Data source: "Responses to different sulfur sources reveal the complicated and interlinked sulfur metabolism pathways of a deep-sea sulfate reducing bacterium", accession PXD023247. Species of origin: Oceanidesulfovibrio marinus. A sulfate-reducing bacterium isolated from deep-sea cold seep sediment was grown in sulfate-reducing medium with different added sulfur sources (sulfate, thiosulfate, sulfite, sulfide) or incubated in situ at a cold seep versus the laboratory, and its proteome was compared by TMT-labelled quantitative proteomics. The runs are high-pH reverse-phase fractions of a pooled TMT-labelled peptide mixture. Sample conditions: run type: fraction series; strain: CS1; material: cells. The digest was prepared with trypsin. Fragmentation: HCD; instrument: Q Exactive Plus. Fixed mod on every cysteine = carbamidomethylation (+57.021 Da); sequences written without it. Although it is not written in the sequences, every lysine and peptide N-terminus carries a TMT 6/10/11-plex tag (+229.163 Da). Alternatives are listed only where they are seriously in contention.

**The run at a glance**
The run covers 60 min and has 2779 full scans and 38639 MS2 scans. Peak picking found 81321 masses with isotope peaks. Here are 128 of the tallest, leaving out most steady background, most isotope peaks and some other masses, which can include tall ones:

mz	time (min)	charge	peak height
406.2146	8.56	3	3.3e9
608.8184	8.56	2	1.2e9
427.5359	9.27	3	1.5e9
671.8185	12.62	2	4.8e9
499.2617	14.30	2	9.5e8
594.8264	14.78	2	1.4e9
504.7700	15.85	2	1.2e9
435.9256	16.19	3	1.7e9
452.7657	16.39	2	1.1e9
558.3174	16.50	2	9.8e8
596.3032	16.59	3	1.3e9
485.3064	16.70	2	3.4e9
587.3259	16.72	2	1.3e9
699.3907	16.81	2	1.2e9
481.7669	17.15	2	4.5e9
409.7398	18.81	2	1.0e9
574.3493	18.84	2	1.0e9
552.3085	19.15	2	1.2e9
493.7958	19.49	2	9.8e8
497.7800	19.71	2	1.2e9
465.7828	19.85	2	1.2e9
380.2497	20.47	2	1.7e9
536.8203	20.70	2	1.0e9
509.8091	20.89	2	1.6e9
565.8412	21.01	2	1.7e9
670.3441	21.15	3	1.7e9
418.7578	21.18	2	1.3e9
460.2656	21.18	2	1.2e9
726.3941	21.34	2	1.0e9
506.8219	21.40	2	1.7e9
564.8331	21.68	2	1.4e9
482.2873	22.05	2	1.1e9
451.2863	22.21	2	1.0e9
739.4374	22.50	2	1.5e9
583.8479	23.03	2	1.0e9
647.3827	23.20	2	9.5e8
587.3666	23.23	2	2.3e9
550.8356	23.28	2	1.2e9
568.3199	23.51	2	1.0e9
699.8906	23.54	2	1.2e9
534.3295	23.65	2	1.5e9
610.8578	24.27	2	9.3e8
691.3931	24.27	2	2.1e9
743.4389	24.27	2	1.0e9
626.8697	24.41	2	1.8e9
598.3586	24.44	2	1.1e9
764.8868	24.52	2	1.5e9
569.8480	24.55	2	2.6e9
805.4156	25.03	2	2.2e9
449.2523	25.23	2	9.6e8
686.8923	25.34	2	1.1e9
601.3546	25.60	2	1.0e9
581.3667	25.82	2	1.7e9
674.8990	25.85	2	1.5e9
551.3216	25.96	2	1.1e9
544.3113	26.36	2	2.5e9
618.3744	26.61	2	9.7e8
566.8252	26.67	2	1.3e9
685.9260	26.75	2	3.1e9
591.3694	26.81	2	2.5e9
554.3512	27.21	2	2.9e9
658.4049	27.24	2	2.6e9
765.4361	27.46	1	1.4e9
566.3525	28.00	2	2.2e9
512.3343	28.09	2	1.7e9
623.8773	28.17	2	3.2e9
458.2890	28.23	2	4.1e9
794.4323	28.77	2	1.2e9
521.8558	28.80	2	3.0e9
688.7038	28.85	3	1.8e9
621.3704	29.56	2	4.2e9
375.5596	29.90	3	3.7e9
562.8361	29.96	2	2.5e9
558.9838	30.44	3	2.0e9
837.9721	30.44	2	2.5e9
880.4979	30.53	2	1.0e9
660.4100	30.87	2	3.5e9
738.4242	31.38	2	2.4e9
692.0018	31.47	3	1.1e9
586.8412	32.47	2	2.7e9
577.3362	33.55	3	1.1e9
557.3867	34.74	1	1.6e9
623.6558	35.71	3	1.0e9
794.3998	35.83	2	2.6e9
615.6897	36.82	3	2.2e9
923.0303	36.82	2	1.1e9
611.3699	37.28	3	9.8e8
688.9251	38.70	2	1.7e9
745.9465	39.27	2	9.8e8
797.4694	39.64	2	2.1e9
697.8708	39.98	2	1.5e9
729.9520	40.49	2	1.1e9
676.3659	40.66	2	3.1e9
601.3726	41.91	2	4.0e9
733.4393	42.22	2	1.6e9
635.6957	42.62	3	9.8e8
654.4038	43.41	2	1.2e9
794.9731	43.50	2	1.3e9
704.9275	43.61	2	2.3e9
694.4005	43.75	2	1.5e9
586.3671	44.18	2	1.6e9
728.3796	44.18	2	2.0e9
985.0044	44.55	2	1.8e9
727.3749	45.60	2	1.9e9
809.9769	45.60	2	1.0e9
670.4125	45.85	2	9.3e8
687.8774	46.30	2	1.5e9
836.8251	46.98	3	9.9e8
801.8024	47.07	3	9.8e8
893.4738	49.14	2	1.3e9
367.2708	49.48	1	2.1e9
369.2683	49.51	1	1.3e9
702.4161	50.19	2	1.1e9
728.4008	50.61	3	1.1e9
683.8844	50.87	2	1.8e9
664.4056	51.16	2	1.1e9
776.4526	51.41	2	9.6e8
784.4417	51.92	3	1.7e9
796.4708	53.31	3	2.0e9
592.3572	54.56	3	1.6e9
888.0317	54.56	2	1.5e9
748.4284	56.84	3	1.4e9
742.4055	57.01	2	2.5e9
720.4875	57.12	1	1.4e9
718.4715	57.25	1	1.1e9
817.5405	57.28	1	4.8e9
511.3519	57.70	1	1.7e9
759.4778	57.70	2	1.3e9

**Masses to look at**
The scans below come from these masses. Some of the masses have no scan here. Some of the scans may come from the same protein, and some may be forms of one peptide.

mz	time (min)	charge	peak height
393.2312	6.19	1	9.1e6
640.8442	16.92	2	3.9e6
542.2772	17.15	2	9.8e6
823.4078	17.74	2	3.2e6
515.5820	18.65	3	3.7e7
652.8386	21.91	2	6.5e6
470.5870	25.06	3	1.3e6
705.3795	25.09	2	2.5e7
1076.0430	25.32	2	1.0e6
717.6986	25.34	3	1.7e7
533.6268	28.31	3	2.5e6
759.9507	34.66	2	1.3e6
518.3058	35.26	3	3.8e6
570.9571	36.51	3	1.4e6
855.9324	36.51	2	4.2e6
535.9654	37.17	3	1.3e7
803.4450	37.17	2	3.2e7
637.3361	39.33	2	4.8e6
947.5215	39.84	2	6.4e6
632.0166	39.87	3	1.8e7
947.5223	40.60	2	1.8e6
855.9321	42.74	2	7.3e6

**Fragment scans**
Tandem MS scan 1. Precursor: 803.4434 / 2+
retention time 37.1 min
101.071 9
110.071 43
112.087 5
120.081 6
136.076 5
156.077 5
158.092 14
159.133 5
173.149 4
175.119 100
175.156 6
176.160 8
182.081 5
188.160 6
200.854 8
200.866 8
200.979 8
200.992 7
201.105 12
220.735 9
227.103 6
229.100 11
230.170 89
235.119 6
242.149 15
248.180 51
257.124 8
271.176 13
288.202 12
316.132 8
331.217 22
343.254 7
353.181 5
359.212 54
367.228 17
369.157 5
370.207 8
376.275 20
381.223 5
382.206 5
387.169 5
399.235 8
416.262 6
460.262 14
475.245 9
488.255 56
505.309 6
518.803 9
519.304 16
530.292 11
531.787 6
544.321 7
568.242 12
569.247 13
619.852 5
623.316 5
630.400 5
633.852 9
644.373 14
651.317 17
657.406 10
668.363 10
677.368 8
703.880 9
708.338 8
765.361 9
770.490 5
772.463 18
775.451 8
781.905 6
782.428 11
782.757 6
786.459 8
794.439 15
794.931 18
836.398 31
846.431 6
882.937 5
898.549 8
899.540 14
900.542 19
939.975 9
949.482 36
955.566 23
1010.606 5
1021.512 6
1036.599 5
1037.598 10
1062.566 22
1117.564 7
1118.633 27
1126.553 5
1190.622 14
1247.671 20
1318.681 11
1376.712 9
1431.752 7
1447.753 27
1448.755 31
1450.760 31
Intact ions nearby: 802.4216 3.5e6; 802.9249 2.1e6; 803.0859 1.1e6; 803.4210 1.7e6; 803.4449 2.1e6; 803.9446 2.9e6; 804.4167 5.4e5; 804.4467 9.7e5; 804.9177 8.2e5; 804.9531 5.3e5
Ranking:
1) EEYGGAILQQIR (0.99)
Peaks accounted for: 101.071 -> imm Q | 112.087 -> imm R-NH3 | 136.076 -> imm Y | 158.092 -> y1-NH3 | 175.119 -> y1 | 230.170 -> tag ion | 242.149 -> LQ internal | 257.124 -> QQ internal | 271.176 -> y2-NH3 | 288.202 -> y2 | 331.217 -> a1 | 359.212 -> b1 | 370.207 -> LQQ internal | 399.235 -> y3-NH3 | 416.262 -> y3 | 460.262 -> a2 | 488.255 -> b2 | 544.321 -> y4 | 651.317 -> b3 | 657.406 -> y5 | 708.338 -> b4 | 765.361 -> b5 | 770.490 -> y6 | 794.439 -> precursor-H2O++ | 794.931 -> precursor-NH3++ | 836.398 -> b6 | 898.549 -> y8 | 949.482 -> b7 | 955.566 -> y9 | 1062.566 -> b8 | 1118.633 -> y10 | 1190.622 -> b9 | 1247.671 -> y11 | 1318.681 -> b10

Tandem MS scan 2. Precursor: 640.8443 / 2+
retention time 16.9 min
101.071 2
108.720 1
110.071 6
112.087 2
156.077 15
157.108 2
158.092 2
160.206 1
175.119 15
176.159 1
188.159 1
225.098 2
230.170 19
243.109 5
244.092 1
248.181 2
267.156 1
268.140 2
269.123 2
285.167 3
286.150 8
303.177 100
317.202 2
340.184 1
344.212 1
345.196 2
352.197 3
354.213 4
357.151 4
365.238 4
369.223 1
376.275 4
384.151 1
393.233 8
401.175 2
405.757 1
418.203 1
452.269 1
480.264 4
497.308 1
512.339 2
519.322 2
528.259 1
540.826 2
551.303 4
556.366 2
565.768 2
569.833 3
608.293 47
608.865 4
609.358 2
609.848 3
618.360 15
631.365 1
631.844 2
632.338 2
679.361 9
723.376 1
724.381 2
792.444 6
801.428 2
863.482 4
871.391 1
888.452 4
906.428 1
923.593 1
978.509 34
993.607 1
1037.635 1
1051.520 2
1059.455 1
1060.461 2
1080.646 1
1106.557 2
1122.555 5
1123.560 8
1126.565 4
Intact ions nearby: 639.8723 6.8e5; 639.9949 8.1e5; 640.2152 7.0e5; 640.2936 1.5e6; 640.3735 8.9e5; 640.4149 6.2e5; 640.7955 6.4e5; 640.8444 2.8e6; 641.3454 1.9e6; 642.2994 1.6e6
Ranking:
1) YSAQLADQR (0.99)
Peaks accounted for: 101.071 -> imm Q | 112.087 -> imm R-NH3 | 157.108 -> y1-H2O | 158.092 -> y1-NH3 | 175.119 -> y1 | 230.170 -> tag ion | 244.092 -> DQ internal | 285.167 -> y2-H2O | 286.150 -> y2-NH3 | 303.177 -> y2 | 365.238 -> a1 | 393.233 -> b1 | 401.175 -> y3-NH3 | 418.203 -> y3 | 452.269 -> a2 | 480.264 -> b2 | 551.303 -> b3 | 679.361 -> b4 | 792.444 -> b5 | 801.428 -> y7 | 863.482 -> b6 | 888.452 -> y8 | 978.509 -> b7 | 1106.557 -> b8

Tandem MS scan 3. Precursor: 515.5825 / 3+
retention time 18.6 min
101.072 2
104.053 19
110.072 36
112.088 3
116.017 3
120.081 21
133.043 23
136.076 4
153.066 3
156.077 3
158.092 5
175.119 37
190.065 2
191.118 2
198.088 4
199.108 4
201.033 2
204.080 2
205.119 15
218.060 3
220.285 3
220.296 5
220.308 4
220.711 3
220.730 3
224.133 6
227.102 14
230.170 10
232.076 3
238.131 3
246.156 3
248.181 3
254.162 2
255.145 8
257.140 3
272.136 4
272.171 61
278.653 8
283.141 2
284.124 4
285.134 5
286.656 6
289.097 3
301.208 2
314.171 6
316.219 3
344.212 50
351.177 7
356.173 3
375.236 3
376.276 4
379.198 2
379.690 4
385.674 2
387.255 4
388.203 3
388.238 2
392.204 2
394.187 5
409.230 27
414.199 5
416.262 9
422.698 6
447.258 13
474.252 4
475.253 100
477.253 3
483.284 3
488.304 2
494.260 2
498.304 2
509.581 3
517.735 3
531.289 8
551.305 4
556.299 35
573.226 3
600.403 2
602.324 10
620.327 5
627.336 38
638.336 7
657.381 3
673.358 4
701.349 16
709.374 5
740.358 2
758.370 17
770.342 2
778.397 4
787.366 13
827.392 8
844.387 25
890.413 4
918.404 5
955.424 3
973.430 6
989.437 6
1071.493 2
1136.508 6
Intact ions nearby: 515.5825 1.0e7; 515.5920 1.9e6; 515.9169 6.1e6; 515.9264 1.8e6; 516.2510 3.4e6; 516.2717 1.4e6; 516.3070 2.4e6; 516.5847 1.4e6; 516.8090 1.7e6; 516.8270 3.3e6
Ranking:
1) NMPEGCAFHPR (0.99)
Peaks accounted for: 104.053 -> imm M | 110.072 -> imm H | 112.088 -> imm R-NH3 | 120.081 -> imm F | 133.043 -> imm C(cam) | 158.092 -> y1-NH3 | 175.119 -> y1 | 190.065 -> GC-CO internal | 199.108 -> PE-CO internal | 204.080 -> CA-CO internal | 205.119 -> y3++ | 218.060 -> GC internal | 227.102 -> PE internal | 230.170 -> tag ion | 232.076 -> CA internal | 254.162 -> y2-H2O | 255.145 -> y2-NH3 | 257.140 -> FH-CO internal | 272.171 -> y2 | 278.653 -> y4++ | 284.124 -> PEG internal | 285.134 -> FH internal | 289.097 -> GCA internal | 314.171 -> y5++ | 316.219 -> a1 | 344.212 -> b1 | 356.173 -> AFH internal | 385.674 -> y6-NH3++ | 392.204 -> y3-NH3 | 394.187 -> y6++ | 409.230 -> y3 | 422.698 -> y7++ | 447.258 -> a2 | 475.253 -> b2 | 509.581 -> precursor-H2O+++ | 556.299 -> y4 | 627.336 -> y5 | 673.358 -> a4 | 701.349 -> b4 | 740.358 -> b5-H2O | 758.370 -> b5 | 770.342 -> y6-NH3 | 787.366 -> y6 | 844.387 -> y7 | 918.404 -> b6 | 955.424 -> y8-H2O | 973.430 -> y8 | 989.437 -> b7 | 1136.508 -> b8

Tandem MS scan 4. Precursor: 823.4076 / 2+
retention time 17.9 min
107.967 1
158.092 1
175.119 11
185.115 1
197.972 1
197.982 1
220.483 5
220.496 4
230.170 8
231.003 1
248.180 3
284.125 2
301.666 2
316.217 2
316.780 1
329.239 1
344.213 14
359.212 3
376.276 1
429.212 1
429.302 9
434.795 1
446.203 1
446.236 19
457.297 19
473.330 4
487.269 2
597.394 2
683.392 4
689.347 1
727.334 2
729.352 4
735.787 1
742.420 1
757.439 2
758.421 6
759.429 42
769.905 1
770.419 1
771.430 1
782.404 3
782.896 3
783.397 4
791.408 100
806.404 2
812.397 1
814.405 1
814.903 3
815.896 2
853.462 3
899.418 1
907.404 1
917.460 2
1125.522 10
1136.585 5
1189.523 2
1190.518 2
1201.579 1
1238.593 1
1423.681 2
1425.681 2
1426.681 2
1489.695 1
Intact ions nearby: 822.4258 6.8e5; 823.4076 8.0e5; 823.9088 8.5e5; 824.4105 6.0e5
Ranking:
1) NLPESM(ox)PADAAER (0.99)
Peaks accounted for: 158.092 -> y1-NH3 | 175.119 -> y1 | 230.170 -> tag ion | 284.125 -> PAD internal | 316.217 -> a1 | 344.213 -> b1 | 429.212 -> y4-NH3 | 429.302 -> a2 | 446.236 -> y4 | 457.297 -> b2 | 683.392 -> b4 | 729.352 -> y7 | 770.419 -> b5 | 791.408 -> precursor-CH4SO++ | 814.405 -> precursor-H2O++ | 853.462 -> b6-CH4SO | 899.418 -> y9-CH4SO | 917.460 -> b6 | 1125.522 -> y11-CH4SO | 1136.585 -> b9-CH4SO | 1189.523 -> y11 | 1190.518 -> y11 isotope | 1238.593 -> y12-CH4SO

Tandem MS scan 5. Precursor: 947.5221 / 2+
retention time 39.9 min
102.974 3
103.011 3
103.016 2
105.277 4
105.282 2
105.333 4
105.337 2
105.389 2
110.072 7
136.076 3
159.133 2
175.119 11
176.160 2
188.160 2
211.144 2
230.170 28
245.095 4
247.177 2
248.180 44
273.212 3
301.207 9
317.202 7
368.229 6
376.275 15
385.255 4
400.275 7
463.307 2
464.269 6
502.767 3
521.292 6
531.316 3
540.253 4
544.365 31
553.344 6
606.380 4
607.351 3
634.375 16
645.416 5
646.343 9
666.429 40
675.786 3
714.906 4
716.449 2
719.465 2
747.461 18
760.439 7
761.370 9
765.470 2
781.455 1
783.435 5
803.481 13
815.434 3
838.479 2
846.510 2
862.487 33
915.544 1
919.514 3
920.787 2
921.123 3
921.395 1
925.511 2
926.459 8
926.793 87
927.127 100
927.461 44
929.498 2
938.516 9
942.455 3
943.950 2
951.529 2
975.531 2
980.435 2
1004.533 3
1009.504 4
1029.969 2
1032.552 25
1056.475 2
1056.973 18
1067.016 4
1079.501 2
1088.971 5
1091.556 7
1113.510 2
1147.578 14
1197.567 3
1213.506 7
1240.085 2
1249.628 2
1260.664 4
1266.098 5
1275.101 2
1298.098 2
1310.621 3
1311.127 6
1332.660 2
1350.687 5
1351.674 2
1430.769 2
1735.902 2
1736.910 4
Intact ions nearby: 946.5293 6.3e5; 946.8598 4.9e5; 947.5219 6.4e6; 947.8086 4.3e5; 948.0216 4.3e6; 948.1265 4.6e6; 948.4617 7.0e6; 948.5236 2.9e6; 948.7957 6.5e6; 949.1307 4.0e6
Ranking:
1) SFGLLN(deam)GGDSATPAK (0.99)
Peaks accounted for: 230.170 -> tag ion | 317.202 -> b1 | 376.275 -> y1 | 464.269 -> b2 | 521.292 -> b3 | 544.365 -> y3 | 606.380 -> a4 | 634.375 -> b4 | 645.416 -> y4 | 716.449 -> y5 | 719.465 -> a5 | 747.461 -> b5 | 803.481 -> y6 | 862.487 -> b6 | 919.514 -> b7 | 938.516 -> precursor-H2O++ | 975.531 -> y8 | 1032.552 -> y9 | 1091.556 -> b9 | 1147.578 -> y10 | 1249.628 -> b11 | 1260.664 -> y11 | 1332.660 -> b12-H2O | 1430.769 -> y13

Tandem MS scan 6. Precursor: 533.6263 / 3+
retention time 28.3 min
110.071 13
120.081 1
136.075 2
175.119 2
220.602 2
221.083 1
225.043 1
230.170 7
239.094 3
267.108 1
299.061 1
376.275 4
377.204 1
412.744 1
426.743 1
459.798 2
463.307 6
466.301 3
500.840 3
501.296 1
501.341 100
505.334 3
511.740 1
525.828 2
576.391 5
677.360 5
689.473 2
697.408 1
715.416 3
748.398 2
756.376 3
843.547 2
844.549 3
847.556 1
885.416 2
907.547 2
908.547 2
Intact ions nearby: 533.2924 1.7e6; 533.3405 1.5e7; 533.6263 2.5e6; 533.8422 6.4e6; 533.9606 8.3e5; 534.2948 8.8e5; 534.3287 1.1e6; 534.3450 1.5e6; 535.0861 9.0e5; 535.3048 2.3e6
Ranking:
1) FTYDEHLSK as its M+1 isotope (0.80)
Peaks accounted for: 110.071 -> imm H | 120.081 -> imm F | 136.075 -> imm Y | 230.170 -> tag ion | 376.275 -> y1 | 412.744 -> y5-H2O++ | 463.307 -> y2 | 511.740 -> b6++ | 576.391 -> y3 | 756.376 -> b4 | 885.416 -> b5

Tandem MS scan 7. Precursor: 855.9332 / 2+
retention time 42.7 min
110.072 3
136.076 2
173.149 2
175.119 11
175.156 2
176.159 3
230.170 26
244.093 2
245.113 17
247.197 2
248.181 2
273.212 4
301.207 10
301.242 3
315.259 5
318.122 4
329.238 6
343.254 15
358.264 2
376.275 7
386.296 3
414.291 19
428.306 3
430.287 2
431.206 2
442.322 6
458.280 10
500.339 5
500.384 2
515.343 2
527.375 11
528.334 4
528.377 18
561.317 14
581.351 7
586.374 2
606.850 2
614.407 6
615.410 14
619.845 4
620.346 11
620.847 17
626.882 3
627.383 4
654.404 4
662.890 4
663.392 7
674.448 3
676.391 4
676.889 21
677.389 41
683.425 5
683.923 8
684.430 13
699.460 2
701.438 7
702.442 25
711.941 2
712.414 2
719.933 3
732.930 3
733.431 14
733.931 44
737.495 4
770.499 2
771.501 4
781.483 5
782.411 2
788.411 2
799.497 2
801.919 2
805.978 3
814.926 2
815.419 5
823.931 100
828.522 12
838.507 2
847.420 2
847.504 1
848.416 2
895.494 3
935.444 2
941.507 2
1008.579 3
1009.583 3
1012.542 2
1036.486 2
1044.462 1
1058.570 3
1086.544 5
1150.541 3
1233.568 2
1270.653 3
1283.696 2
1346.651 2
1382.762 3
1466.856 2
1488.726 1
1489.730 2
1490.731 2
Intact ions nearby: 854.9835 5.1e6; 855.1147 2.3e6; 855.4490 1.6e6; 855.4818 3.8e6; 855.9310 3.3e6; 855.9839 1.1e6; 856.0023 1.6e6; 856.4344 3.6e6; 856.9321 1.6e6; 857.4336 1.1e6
Ranking:
1) ALNM(ox)TMQDILCR (0.80)
Peaks accounted for: 175.119 -> y1 | 230.170 -> tag ion | 273.212 -> a1 | 301.207 -> b1 | 318.122 -> y2-NH3 | 386.296 -> a2 | 414.291 -> b2 | 431.206 -> y3-NH3 | 500.339 -> a3 | 528.334 -> b3 | 561.317 -> y4 | 712.414 -> b5-CH4SO | 823.931 -> precursor-CH4SO++ | 847.420 -> precursor-NH3++ | 935.444 -> y7 | 1036.486 -> y8 | 1086.544 -> b8-CH4SO | 1150.541 -> b8 | 1233.568 -> y10-CH4SO | 1346.651 -> y11-CH4SO

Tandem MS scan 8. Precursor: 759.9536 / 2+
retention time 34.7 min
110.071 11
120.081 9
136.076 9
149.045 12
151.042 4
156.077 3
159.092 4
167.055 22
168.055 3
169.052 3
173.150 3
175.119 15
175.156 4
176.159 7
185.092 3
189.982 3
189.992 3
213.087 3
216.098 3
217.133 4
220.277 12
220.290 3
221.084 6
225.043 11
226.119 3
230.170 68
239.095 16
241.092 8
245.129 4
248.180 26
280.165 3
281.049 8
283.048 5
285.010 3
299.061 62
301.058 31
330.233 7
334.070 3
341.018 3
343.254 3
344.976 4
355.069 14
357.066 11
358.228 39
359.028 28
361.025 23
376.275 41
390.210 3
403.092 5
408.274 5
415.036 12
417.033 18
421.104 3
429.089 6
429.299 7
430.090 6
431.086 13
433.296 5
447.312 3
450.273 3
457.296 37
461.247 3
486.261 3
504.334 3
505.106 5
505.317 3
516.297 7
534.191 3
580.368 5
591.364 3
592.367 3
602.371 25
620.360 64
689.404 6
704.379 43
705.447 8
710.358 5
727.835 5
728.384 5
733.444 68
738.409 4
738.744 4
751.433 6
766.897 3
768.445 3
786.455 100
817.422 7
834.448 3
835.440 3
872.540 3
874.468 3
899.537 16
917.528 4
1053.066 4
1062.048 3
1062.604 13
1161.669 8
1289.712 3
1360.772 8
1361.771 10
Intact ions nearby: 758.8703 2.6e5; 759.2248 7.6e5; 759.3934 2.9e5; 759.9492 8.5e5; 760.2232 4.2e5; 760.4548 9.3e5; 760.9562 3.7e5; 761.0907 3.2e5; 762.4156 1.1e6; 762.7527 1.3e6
Ranking:
1) QVYIPSPEK (0.99)
Peaks accounted for: 136.076 -> imm Y | 230.170 -> tag ion | 330.233 -> a1 | 358.228 -> b1 | 376.275 -> y1 | 429.299 -> a2 | 450.273 -> y6++ | 457.296 -> b2 | 505.317 -> y2 | 592.367 -> a3 | 602.371 -> y3 | 620.360 -> b3 | 689.404 -> y4 | 705.447 -> a4 | 733.444 -> b4 | 751.433 -> precursor-NH3++ | 768.445 -> y5-H2O | 786.455 -> y5 | 899.537 -> y6 | 917.528 -> b6 | 1062.604 -> y7 | 1161.669 -> y8

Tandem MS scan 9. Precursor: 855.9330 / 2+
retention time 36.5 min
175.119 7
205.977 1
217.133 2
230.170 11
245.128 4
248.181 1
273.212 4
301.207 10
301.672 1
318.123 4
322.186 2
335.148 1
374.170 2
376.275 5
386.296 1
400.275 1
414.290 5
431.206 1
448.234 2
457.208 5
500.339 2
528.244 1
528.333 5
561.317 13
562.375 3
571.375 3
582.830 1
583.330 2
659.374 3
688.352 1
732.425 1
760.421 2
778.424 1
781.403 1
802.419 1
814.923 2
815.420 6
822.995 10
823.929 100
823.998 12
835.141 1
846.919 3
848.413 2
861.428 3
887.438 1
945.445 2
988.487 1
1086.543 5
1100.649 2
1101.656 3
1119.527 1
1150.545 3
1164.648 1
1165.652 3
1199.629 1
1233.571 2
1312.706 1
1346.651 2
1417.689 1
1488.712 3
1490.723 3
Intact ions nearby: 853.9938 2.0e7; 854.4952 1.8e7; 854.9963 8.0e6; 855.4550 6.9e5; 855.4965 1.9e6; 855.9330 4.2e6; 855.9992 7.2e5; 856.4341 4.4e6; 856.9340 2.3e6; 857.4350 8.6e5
Ranking:
1) ALNMTM(ox)QDILCR (0.99)
Peaks accounted for: 175.119 -> y1 | 230.170 -> tag ion | 273.212 -> a1 | 301.207 -> b1 | 318.123 -> y2-NH3 | 335.148 -> y2 | 386.296 -> a2 | 414.290 -> b2 | 431.206 -> y3-NH3 | 448.234 -> y3 | 500.339 -> a3 | 528.333 -> b3 | 561.317 -> y4 | 659.374 -> b4 | 732.425 -> a5 | 760.421 -> b5 | 823.929 -> precursor-CH4SO++ | 846.919 -> precursor-H2O++ | 887.438 -> y7-CH4SO | 988.487 -> y8-CH4SO | 1086.543 -> b8-CH4SO | 1119.527 -> y9-CH4SO | 1150.545 -> b8 | 1199.629 -> b9-CH4SO | 1233.571 -> y10-CH4SO | 1312.706 -> b10-CH4SO | 1346.651 -> y11-CH4SO

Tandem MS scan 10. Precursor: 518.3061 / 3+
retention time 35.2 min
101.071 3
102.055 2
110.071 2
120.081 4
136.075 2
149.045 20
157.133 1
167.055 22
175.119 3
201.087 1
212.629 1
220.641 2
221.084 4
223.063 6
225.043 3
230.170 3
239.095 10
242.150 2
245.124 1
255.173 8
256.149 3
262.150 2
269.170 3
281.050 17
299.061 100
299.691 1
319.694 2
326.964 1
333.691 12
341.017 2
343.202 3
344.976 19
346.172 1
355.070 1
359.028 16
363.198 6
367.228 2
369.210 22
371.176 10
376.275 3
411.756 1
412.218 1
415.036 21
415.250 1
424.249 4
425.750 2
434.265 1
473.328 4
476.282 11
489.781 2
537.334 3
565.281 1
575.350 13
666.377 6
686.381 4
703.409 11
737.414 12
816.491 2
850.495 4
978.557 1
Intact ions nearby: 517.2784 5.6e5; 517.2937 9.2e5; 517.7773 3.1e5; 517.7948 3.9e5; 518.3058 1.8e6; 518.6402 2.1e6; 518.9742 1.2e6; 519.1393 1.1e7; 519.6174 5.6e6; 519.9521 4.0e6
Ranking:
1) HGLEALQVITSR (0.99)
Peaks accounted for: 101.071 -> imm Q | 102.055 -> imm E | 110.071 -> imm H | 175.119 -> y1 | 212.629 -> b2++ | 230.170 -> tag ion | 245.124 -> y2-NH3 | 262.150 -> y2 | 269.170 -> b3++ | 333.691 -> b4++ | 343.202 -> y6-H2O++ | 346.172 -> y3-NH3 | 363.198 -> y3 | 367.228 -> b1 | 369.210 -> b5++ | 424.249 -> b2 | 425.750 -> b6++ | 476.282 -> y4 | 489.781 -> b7++ | 537.334 -> b3 | 575.350 -> y5 | 666.377 -> b4 | 686.381 -> y6-NH3 | 703.409 -> y6 | 737.414 -> b5 | 816.491 -> y7 | 850.495 -> b6 | 978.557 -> b7

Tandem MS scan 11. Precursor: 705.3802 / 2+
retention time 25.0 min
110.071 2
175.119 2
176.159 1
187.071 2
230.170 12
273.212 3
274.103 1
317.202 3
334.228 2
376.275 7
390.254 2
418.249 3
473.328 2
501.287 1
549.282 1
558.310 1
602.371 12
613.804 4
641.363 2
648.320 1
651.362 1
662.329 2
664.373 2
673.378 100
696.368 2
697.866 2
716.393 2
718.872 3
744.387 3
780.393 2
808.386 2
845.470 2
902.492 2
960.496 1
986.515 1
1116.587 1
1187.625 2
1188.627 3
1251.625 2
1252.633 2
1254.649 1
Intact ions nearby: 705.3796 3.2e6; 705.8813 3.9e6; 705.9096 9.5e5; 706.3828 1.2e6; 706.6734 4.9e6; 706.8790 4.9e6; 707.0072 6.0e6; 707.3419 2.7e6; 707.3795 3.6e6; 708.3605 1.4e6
Ranking:
1) STM(ox)GWPEK (0.95)
Peaks accounted for: 230.170 -> tag ion | 317.202 -> b1 | 376.275 -> y1 | 390.254 -> a2 | 418.249 -> b2 | 501.287 -> b3-CH4SO | 558.310 -> b4-CH4SO | 602.371 -> y3 | 673.378 -> precursor-CH4SO++ | 696.368 -> precursor-H2O++ | 744.387 -> b5-CH4SO | 780.393 -> a5 | 808.386 -> b5 | 845.470 -> y5

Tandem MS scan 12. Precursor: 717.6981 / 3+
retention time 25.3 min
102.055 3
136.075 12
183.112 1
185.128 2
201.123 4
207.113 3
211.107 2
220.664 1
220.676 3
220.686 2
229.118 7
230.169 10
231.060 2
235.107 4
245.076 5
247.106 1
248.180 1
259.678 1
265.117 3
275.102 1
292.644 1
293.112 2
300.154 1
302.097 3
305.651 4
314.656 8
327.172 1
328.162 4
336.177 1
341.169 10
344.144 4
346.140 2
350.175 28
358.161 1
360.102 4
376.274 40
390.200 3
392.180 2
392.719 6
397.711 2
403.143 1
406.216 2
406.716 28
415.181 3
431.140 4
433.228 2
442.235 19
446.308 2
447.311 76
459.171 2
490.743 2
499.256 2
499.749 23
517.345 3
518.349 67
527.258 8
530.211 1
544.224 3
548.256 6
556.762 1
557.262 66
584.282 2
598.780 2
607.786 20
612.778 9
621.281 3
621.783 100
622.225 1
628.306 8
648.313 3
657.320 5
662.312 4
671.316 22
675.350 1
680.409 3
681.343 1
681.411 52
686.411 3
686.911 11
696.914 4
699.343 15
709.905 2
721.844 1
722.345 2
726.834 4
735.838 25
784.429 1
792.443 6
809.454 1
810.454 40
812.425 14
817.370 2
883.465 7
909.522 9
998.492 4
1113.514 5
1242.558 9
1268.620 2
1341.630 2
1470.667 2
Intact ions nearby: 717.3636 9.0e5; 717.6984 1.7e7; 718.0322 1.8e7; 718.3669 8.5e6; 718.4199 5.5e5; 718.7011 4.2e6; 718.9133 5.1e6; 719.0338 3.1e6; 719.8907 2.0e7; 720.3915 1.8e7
Ranking:
1) CHTALADDEVEYAAK (0.99)
Peaks accounted for: 102.055 -> imm E | 136.075 -> imm Y | 185.128 -> AL internal | 201.123 -> EV-CO internal | 207.113 -> YA-CO internal | 211.107 -> EV-H2O internal | 229.118 -> EV internal | 230.169 -> tag ion | 231.060 -> DD internal | 235.107 -> YA internal | 245.076 -> DE internal | 259.678 -> y3++ | 265.117 -> EY-CO internal | 275.102 -> EY-H2O internal | 293.112 -> EY internal | 300.154 -> LAD internal | 302.097 -> ADD internal | 305.651 -> b3-H2O++ | 314.656 -> b3++ | 341.169 -> b4-H2O++ | 344.144 -> DEV internal | 350.175 -> b4++ | 358.161 -> EVE internal | 360.102 -> DDE internal | 376.274 -> y1 | 390.200 -> b1 | 392.180 -> VEY internal | 397.711 -> b5-H2O++ | 406.716 -> b5++ | 415.181 -> LADD internal | 431.140 -> ADDE internal | 433.228 -> b6-H2O++ | 442.235 -> b6++ | 447.311 -> y2 | 459.171 -> DDEV internal | 490.743 -> b7-H2O++ | 499.749 -> b7++ | 518.349 -> y3 | 527.258 -> b2 | 548.256 -> b8-H2O++ | 557.262 -> b8++ | 612.778 -> b9-H2O++ | 621.783 -> b9++ | 628.306 -> b3 | 662.312 -> b10-H2O++ | 671.316 -> b10++ | 681.411 -> y4 | 699.343 -> b4 | 726.834 -> b11-H2O++ | 735.838 -> b11++ | 784.429 -> a5 | 792.443 -> y5-H2O | 810.454 -> y5 | 812.425 -> b5 | 817.370 -> b12++ | 883.465 -> b6 | 909.522 -> y6 | 998.492 -> b7 | 1113.514 -> b8 | 1242.558 -> b9 | 1268.620 -> y9 | 1341.630 -> b10 | 1470.667 -> b11

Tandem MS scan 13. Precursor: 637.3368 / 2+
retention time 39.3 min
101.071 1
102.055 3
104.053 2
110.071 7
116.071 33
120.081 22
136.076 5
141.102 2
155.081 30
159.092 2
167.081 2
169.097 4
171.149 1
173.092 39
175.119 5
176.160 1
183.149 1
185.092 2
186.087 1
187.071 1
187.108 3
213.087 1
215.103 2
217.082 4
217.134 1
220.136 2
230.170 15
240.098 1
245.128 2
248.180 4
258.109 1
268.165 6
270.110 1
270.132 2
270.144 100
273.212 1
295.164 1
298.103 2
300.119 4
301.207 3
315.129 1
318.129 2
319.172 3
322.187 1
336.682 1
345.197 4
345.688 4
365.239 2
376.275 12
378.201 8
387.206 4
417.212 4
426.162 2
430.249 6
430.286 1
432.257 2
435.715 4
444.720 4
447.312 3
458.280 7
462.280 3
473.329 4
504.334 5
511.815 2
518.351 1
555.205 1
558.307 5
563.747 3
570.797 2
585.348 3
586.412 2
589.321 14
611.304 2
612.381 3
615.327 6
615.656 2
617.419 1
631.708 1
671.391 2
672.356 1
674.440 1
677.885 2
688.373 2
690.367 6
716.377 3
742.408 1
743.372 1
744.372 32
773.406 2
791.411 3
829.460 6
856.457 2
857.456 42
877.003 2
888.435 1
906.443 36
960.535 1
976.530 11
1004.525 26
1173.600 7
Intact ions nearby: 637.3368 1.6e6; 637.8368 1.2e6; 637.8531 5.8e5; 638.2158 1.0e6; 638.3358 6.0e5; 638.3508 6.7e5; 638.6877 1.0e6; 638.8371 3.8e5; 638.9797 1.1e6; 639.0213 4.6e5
Ranking:
1) AEQGELFPGP (0.99)
Peaks accounted for: 101.071 -> imm Q | 102.055 -> imm E | 116.071 -> y1 | 120.081 -> imm F | 155.081 -> y2-H2O | 173.092 -> y2 | 186.087 -> QG internal | 187.071 -> GE internal | 217.134 -> FP-CO internal | 230.170 -> tag ion | 240.098 -> EQ-H2O internal | 245.128 -> FP internal | 258.109 -> EQ internal | 270.144 -> y3 | 273.212 -> a1 | 301.207 -> b1 | 315.129 -> EQG internal | 417.212 -> y4 | 430.249 -> b2 | 558.307 -> b3 | 615.327 -> b4 | 716.377 -> a5 | 744.372 -> b5 | 829.460 -> a6 | 857.456 -> b6 | 976.530 -> a7 | 1004.525 -> b7

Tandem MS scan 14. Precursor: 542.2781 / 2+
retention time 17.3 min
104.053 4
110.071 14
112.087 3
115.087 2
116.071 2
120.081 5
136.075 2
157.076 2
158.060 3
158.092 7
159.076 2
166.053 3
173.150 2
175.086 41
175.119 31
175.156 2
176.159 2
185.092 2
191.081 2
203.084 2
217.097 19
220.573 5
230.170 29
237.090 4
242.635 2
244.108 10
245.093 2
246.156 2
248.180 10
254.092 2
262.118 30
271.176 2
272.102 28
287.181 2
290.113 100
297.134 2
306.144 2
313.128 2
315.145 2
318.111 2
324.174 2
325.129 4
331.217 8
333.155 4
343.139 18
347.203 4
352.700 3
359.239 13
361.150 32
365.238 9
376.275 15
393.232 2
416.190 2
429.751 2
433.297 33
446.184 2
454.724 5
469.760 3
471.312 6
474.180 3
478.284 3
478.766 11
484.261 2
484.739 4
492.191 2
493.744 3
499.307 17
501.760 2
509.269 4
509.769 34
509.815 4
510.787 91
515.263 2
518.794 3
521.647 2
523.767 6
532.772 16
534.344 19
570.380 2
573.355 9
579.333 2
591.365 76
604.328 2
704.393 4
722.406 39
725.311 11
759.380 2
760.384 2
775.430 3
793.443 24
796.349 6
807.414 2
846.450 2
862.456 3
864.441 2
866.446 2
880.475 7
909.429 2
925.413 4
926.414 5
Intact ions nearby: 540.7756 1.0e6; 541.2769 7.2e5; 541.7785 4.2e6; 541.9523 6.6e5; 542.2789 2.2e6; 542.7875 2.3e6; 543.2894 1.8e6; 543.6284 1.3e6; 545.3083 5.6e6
Ranking:
1) YGCDALR (0.90)
Peaks accounted for: 112.087 -> imm R-NH3 | 136.075 -> imm Y | 158.092 -> y1-NH3 | 175.119 -> y1 | 230.170 -> tag ion | 271.176 -> y2-NH3 | 359.239 -> y3 | 365.238 -> a1 | 393.232 -> b1 | 725.311 -> b4 | 796.349 -> b5 | 909.429 -> b6

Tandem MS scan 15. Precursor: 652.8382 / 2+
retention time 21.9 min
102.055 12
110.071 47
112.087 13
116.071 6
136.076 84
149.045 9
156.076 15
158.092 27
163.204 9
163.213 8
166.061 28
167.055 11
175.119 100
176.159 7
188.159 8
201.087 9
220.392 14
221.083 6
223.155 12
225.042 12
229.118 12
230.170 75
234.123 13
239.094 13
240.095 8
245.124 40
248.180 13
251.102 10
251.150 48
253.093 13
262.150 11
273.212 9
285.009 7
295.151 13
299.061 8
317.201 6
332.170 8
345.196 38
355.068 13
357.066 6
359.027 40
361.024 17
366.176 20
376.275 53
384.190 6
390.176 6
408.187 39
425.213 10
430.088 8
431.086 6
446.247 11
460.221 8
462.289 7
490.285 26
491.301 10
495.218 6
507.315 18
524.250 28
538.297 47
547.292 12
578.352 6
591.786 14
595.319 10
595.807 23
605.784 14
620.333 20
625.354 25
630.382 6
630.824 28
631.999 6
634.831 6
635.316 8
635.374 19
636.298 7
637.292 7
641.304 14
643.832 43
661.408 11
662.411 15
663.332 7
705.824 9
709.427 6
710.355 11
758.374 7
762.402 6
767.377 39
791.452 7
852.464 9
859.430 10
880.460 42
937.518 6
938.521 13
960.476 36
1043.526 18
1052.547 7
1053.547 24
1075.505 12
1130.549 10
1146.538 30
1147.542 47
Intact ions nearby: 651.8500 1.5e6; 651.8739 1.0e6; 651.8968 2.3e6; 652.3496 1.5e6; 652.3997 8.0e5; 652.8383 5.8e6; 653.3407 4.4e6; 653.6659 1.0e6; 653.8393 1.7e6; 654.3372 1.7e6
Ranking:
1) DTTYGLYSR (0.99)
Peaks accounted for: 112.087 -> imm R-NH3 | 136.076 -> imm Y | 158.092 -> y1-NH3 | 175.119 -> y1 | 230.170 -> tag ion | 245.124 -> y2-NH3 | 262.150 -> y2 | 317.201 -> a1 | 345.196 -> b1 | 408.187 -> y3-NH3 | 425.213 -> y3 | 446.247 -> b2 | 538.297 -> y4 | 547.292 -> b3 | 595.319 -> y5 | 643.832 -> precursor-H2O++ | 710.355 -> b4 | 767.377 -> b5 | 852.464 -> a6 | 859.430 -> y7 | 880.460 -> b6 | 960.476 -> y8 | 1043.526 -> b7 | 1130.549 -> b8

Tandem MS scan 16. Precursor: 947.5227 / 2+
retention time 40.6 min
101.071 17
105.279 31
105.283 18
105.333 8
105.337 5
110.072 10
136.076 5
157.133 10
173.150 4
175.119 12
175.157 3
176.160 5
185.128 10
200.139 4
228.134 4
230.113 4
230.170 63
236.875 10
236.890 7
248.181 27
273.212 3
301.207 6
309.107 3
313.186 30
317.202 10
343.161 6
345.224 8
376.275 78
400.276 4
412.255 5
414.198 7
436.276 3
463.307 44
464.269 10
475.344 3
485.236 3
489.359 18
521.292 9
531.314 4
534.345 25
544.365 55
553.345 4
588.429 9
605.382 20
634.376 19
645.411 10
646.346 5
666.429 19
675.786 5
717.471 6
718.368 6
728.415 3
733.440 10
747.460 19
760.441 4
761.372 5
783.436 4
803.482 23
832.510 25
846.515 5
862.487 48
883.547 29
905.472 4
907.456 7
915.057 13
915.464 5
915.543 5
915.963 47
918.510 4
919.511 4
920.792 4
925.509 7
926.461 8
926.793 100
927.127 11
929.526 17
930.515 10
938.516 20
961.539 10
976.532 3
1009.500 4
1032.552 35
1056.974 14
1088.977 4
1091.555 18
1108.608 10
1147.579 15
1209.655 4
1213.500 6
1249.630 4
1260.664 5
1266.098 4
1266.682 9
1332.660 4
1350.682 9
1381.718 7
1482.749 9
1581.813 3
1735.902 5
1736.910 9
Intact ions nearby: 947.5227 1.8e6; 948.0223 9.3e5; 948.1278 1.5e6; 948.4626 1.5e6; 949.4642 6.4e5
Same precursor as scan 5. Shared peaks include that scan's b11, y1, y3, y4, y6, y9, y10 and y11.
Ranking:
1) SFGLLN(deam)GGDSATPAK (0.99)
Peaks accounted for: 230.170 -> tag ion | 317.202 -> b1 | 343.161 -> LN(deam)GG internal | 376.275 -> y1 | 436.276 -> a2 | 464.269 -> b2 | 521.292 -> b3 | 544.365 -> y3 | 634.376 -> b4 | 645.411 -> y4 | 747.460 -> b5 | 803.482 -> y6 | 862.487 -> b6 | 918.510 -> y7 | 919.511 -> b7 | 938.516 -> precursor-H2O++ | 976.532 -> b8 | 1032.552 -> y9 | 1091.555 -> b9 | 1147.579 -> y10 | 1249.630 -> b11 | 1260.664 -> y11 | 1332.660 -> b12-H2O | 1350.682 -> b12

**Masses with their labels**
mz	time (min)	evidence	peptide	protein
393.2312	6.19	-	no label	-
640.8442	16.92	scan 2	YSAQLADQR	Autotransporter domain-containing protein (A0ABX6NLI6)
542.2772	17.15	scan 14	YGCDALR	valS
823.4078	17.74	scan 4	NLPESM(ox)PADAAER	valS
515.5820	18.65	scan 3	NMPEGCAFHPR	ABC transporter ATP-binding protein (A0A6P1ZCY3)
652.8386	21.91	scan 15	DTTYGLYSR	a variant or close relative of Autotransporter domain-containing protein (A0ABX6NLI6)
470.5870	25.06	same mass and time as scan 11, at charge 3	STM(ox)GWPEK	valS
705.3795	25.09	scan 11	STM(ox)GWPEK	valS
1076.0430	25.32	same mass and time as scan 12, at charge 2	CHTALADDEVEYAAK	valS
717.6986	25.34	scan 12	CHTALADDEVEYAAK	valS
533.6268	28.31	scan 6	FTYDEHLSK as its M+1 isotope (uncertain)	valS, if the peptide is right
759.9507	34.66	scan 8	QVYIPSPEK	ABC transporter ATP-binding protein (A0A6P1ZCY3)
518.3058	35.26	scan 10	HGLEALQVITSR	valS
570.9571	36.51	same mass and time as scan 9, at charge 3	ALNMTM(ox)QDILCR	valS
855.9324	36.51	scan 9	ALNMTM(ox)QDILCR	valS
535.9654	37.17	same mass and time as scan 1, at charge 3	EEYGGAILQQIR	valS
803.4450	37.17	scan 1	EEYGGAILQQIR	valS
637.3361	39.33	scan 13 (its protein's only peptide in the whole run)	AEQGELFPGP	Glycosyltransferase family 4 protein (A0ABX6NJY3) (rests on one peptide)
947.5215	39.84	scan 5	SFGLLN(deam)GGDSATPAK	Autotransporter domain-containing protein (A0ABX6NLI6)
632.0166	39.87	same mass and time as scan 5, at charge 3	SFGLLN(deam)GGDSATPAK	Autotransporter domain-containing protein (A0ABX6NLI6)
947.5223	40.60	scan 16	SFGLLN(deam)GGDSATPAK	Autotransporter domain-containing protein (A0ABX6NLI6)
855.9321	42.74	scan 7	ALNM(ox)TMQDILCR (uncertain)	valS, if the peptide is right

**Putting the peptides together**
- Scans 1, 4, 9, 10, 11, 12 and 14: 7 peptides of Valine--tRNA ligase (valS, A0ABX6NJ08). These scans cover residues 58-69, 123-134, 183-197, 297-308, 470-477, 551-557 and 597-609 of its 896 residues. Scans 6 and 7 may belong here too.
- Scans 2, 5, 15 and 16: 3 peptides of Autotransporter domain-containing protein (E8L03_19150, A0ABX6NLI6) or of its close relatives.
- Scans 3 and 8: 2 peptides of ABC transporter ATP-binding protein (DQK91_19540, A0A6P1ZCY3). These scans cover residues 144-152 and 287-297 of its 347 residues.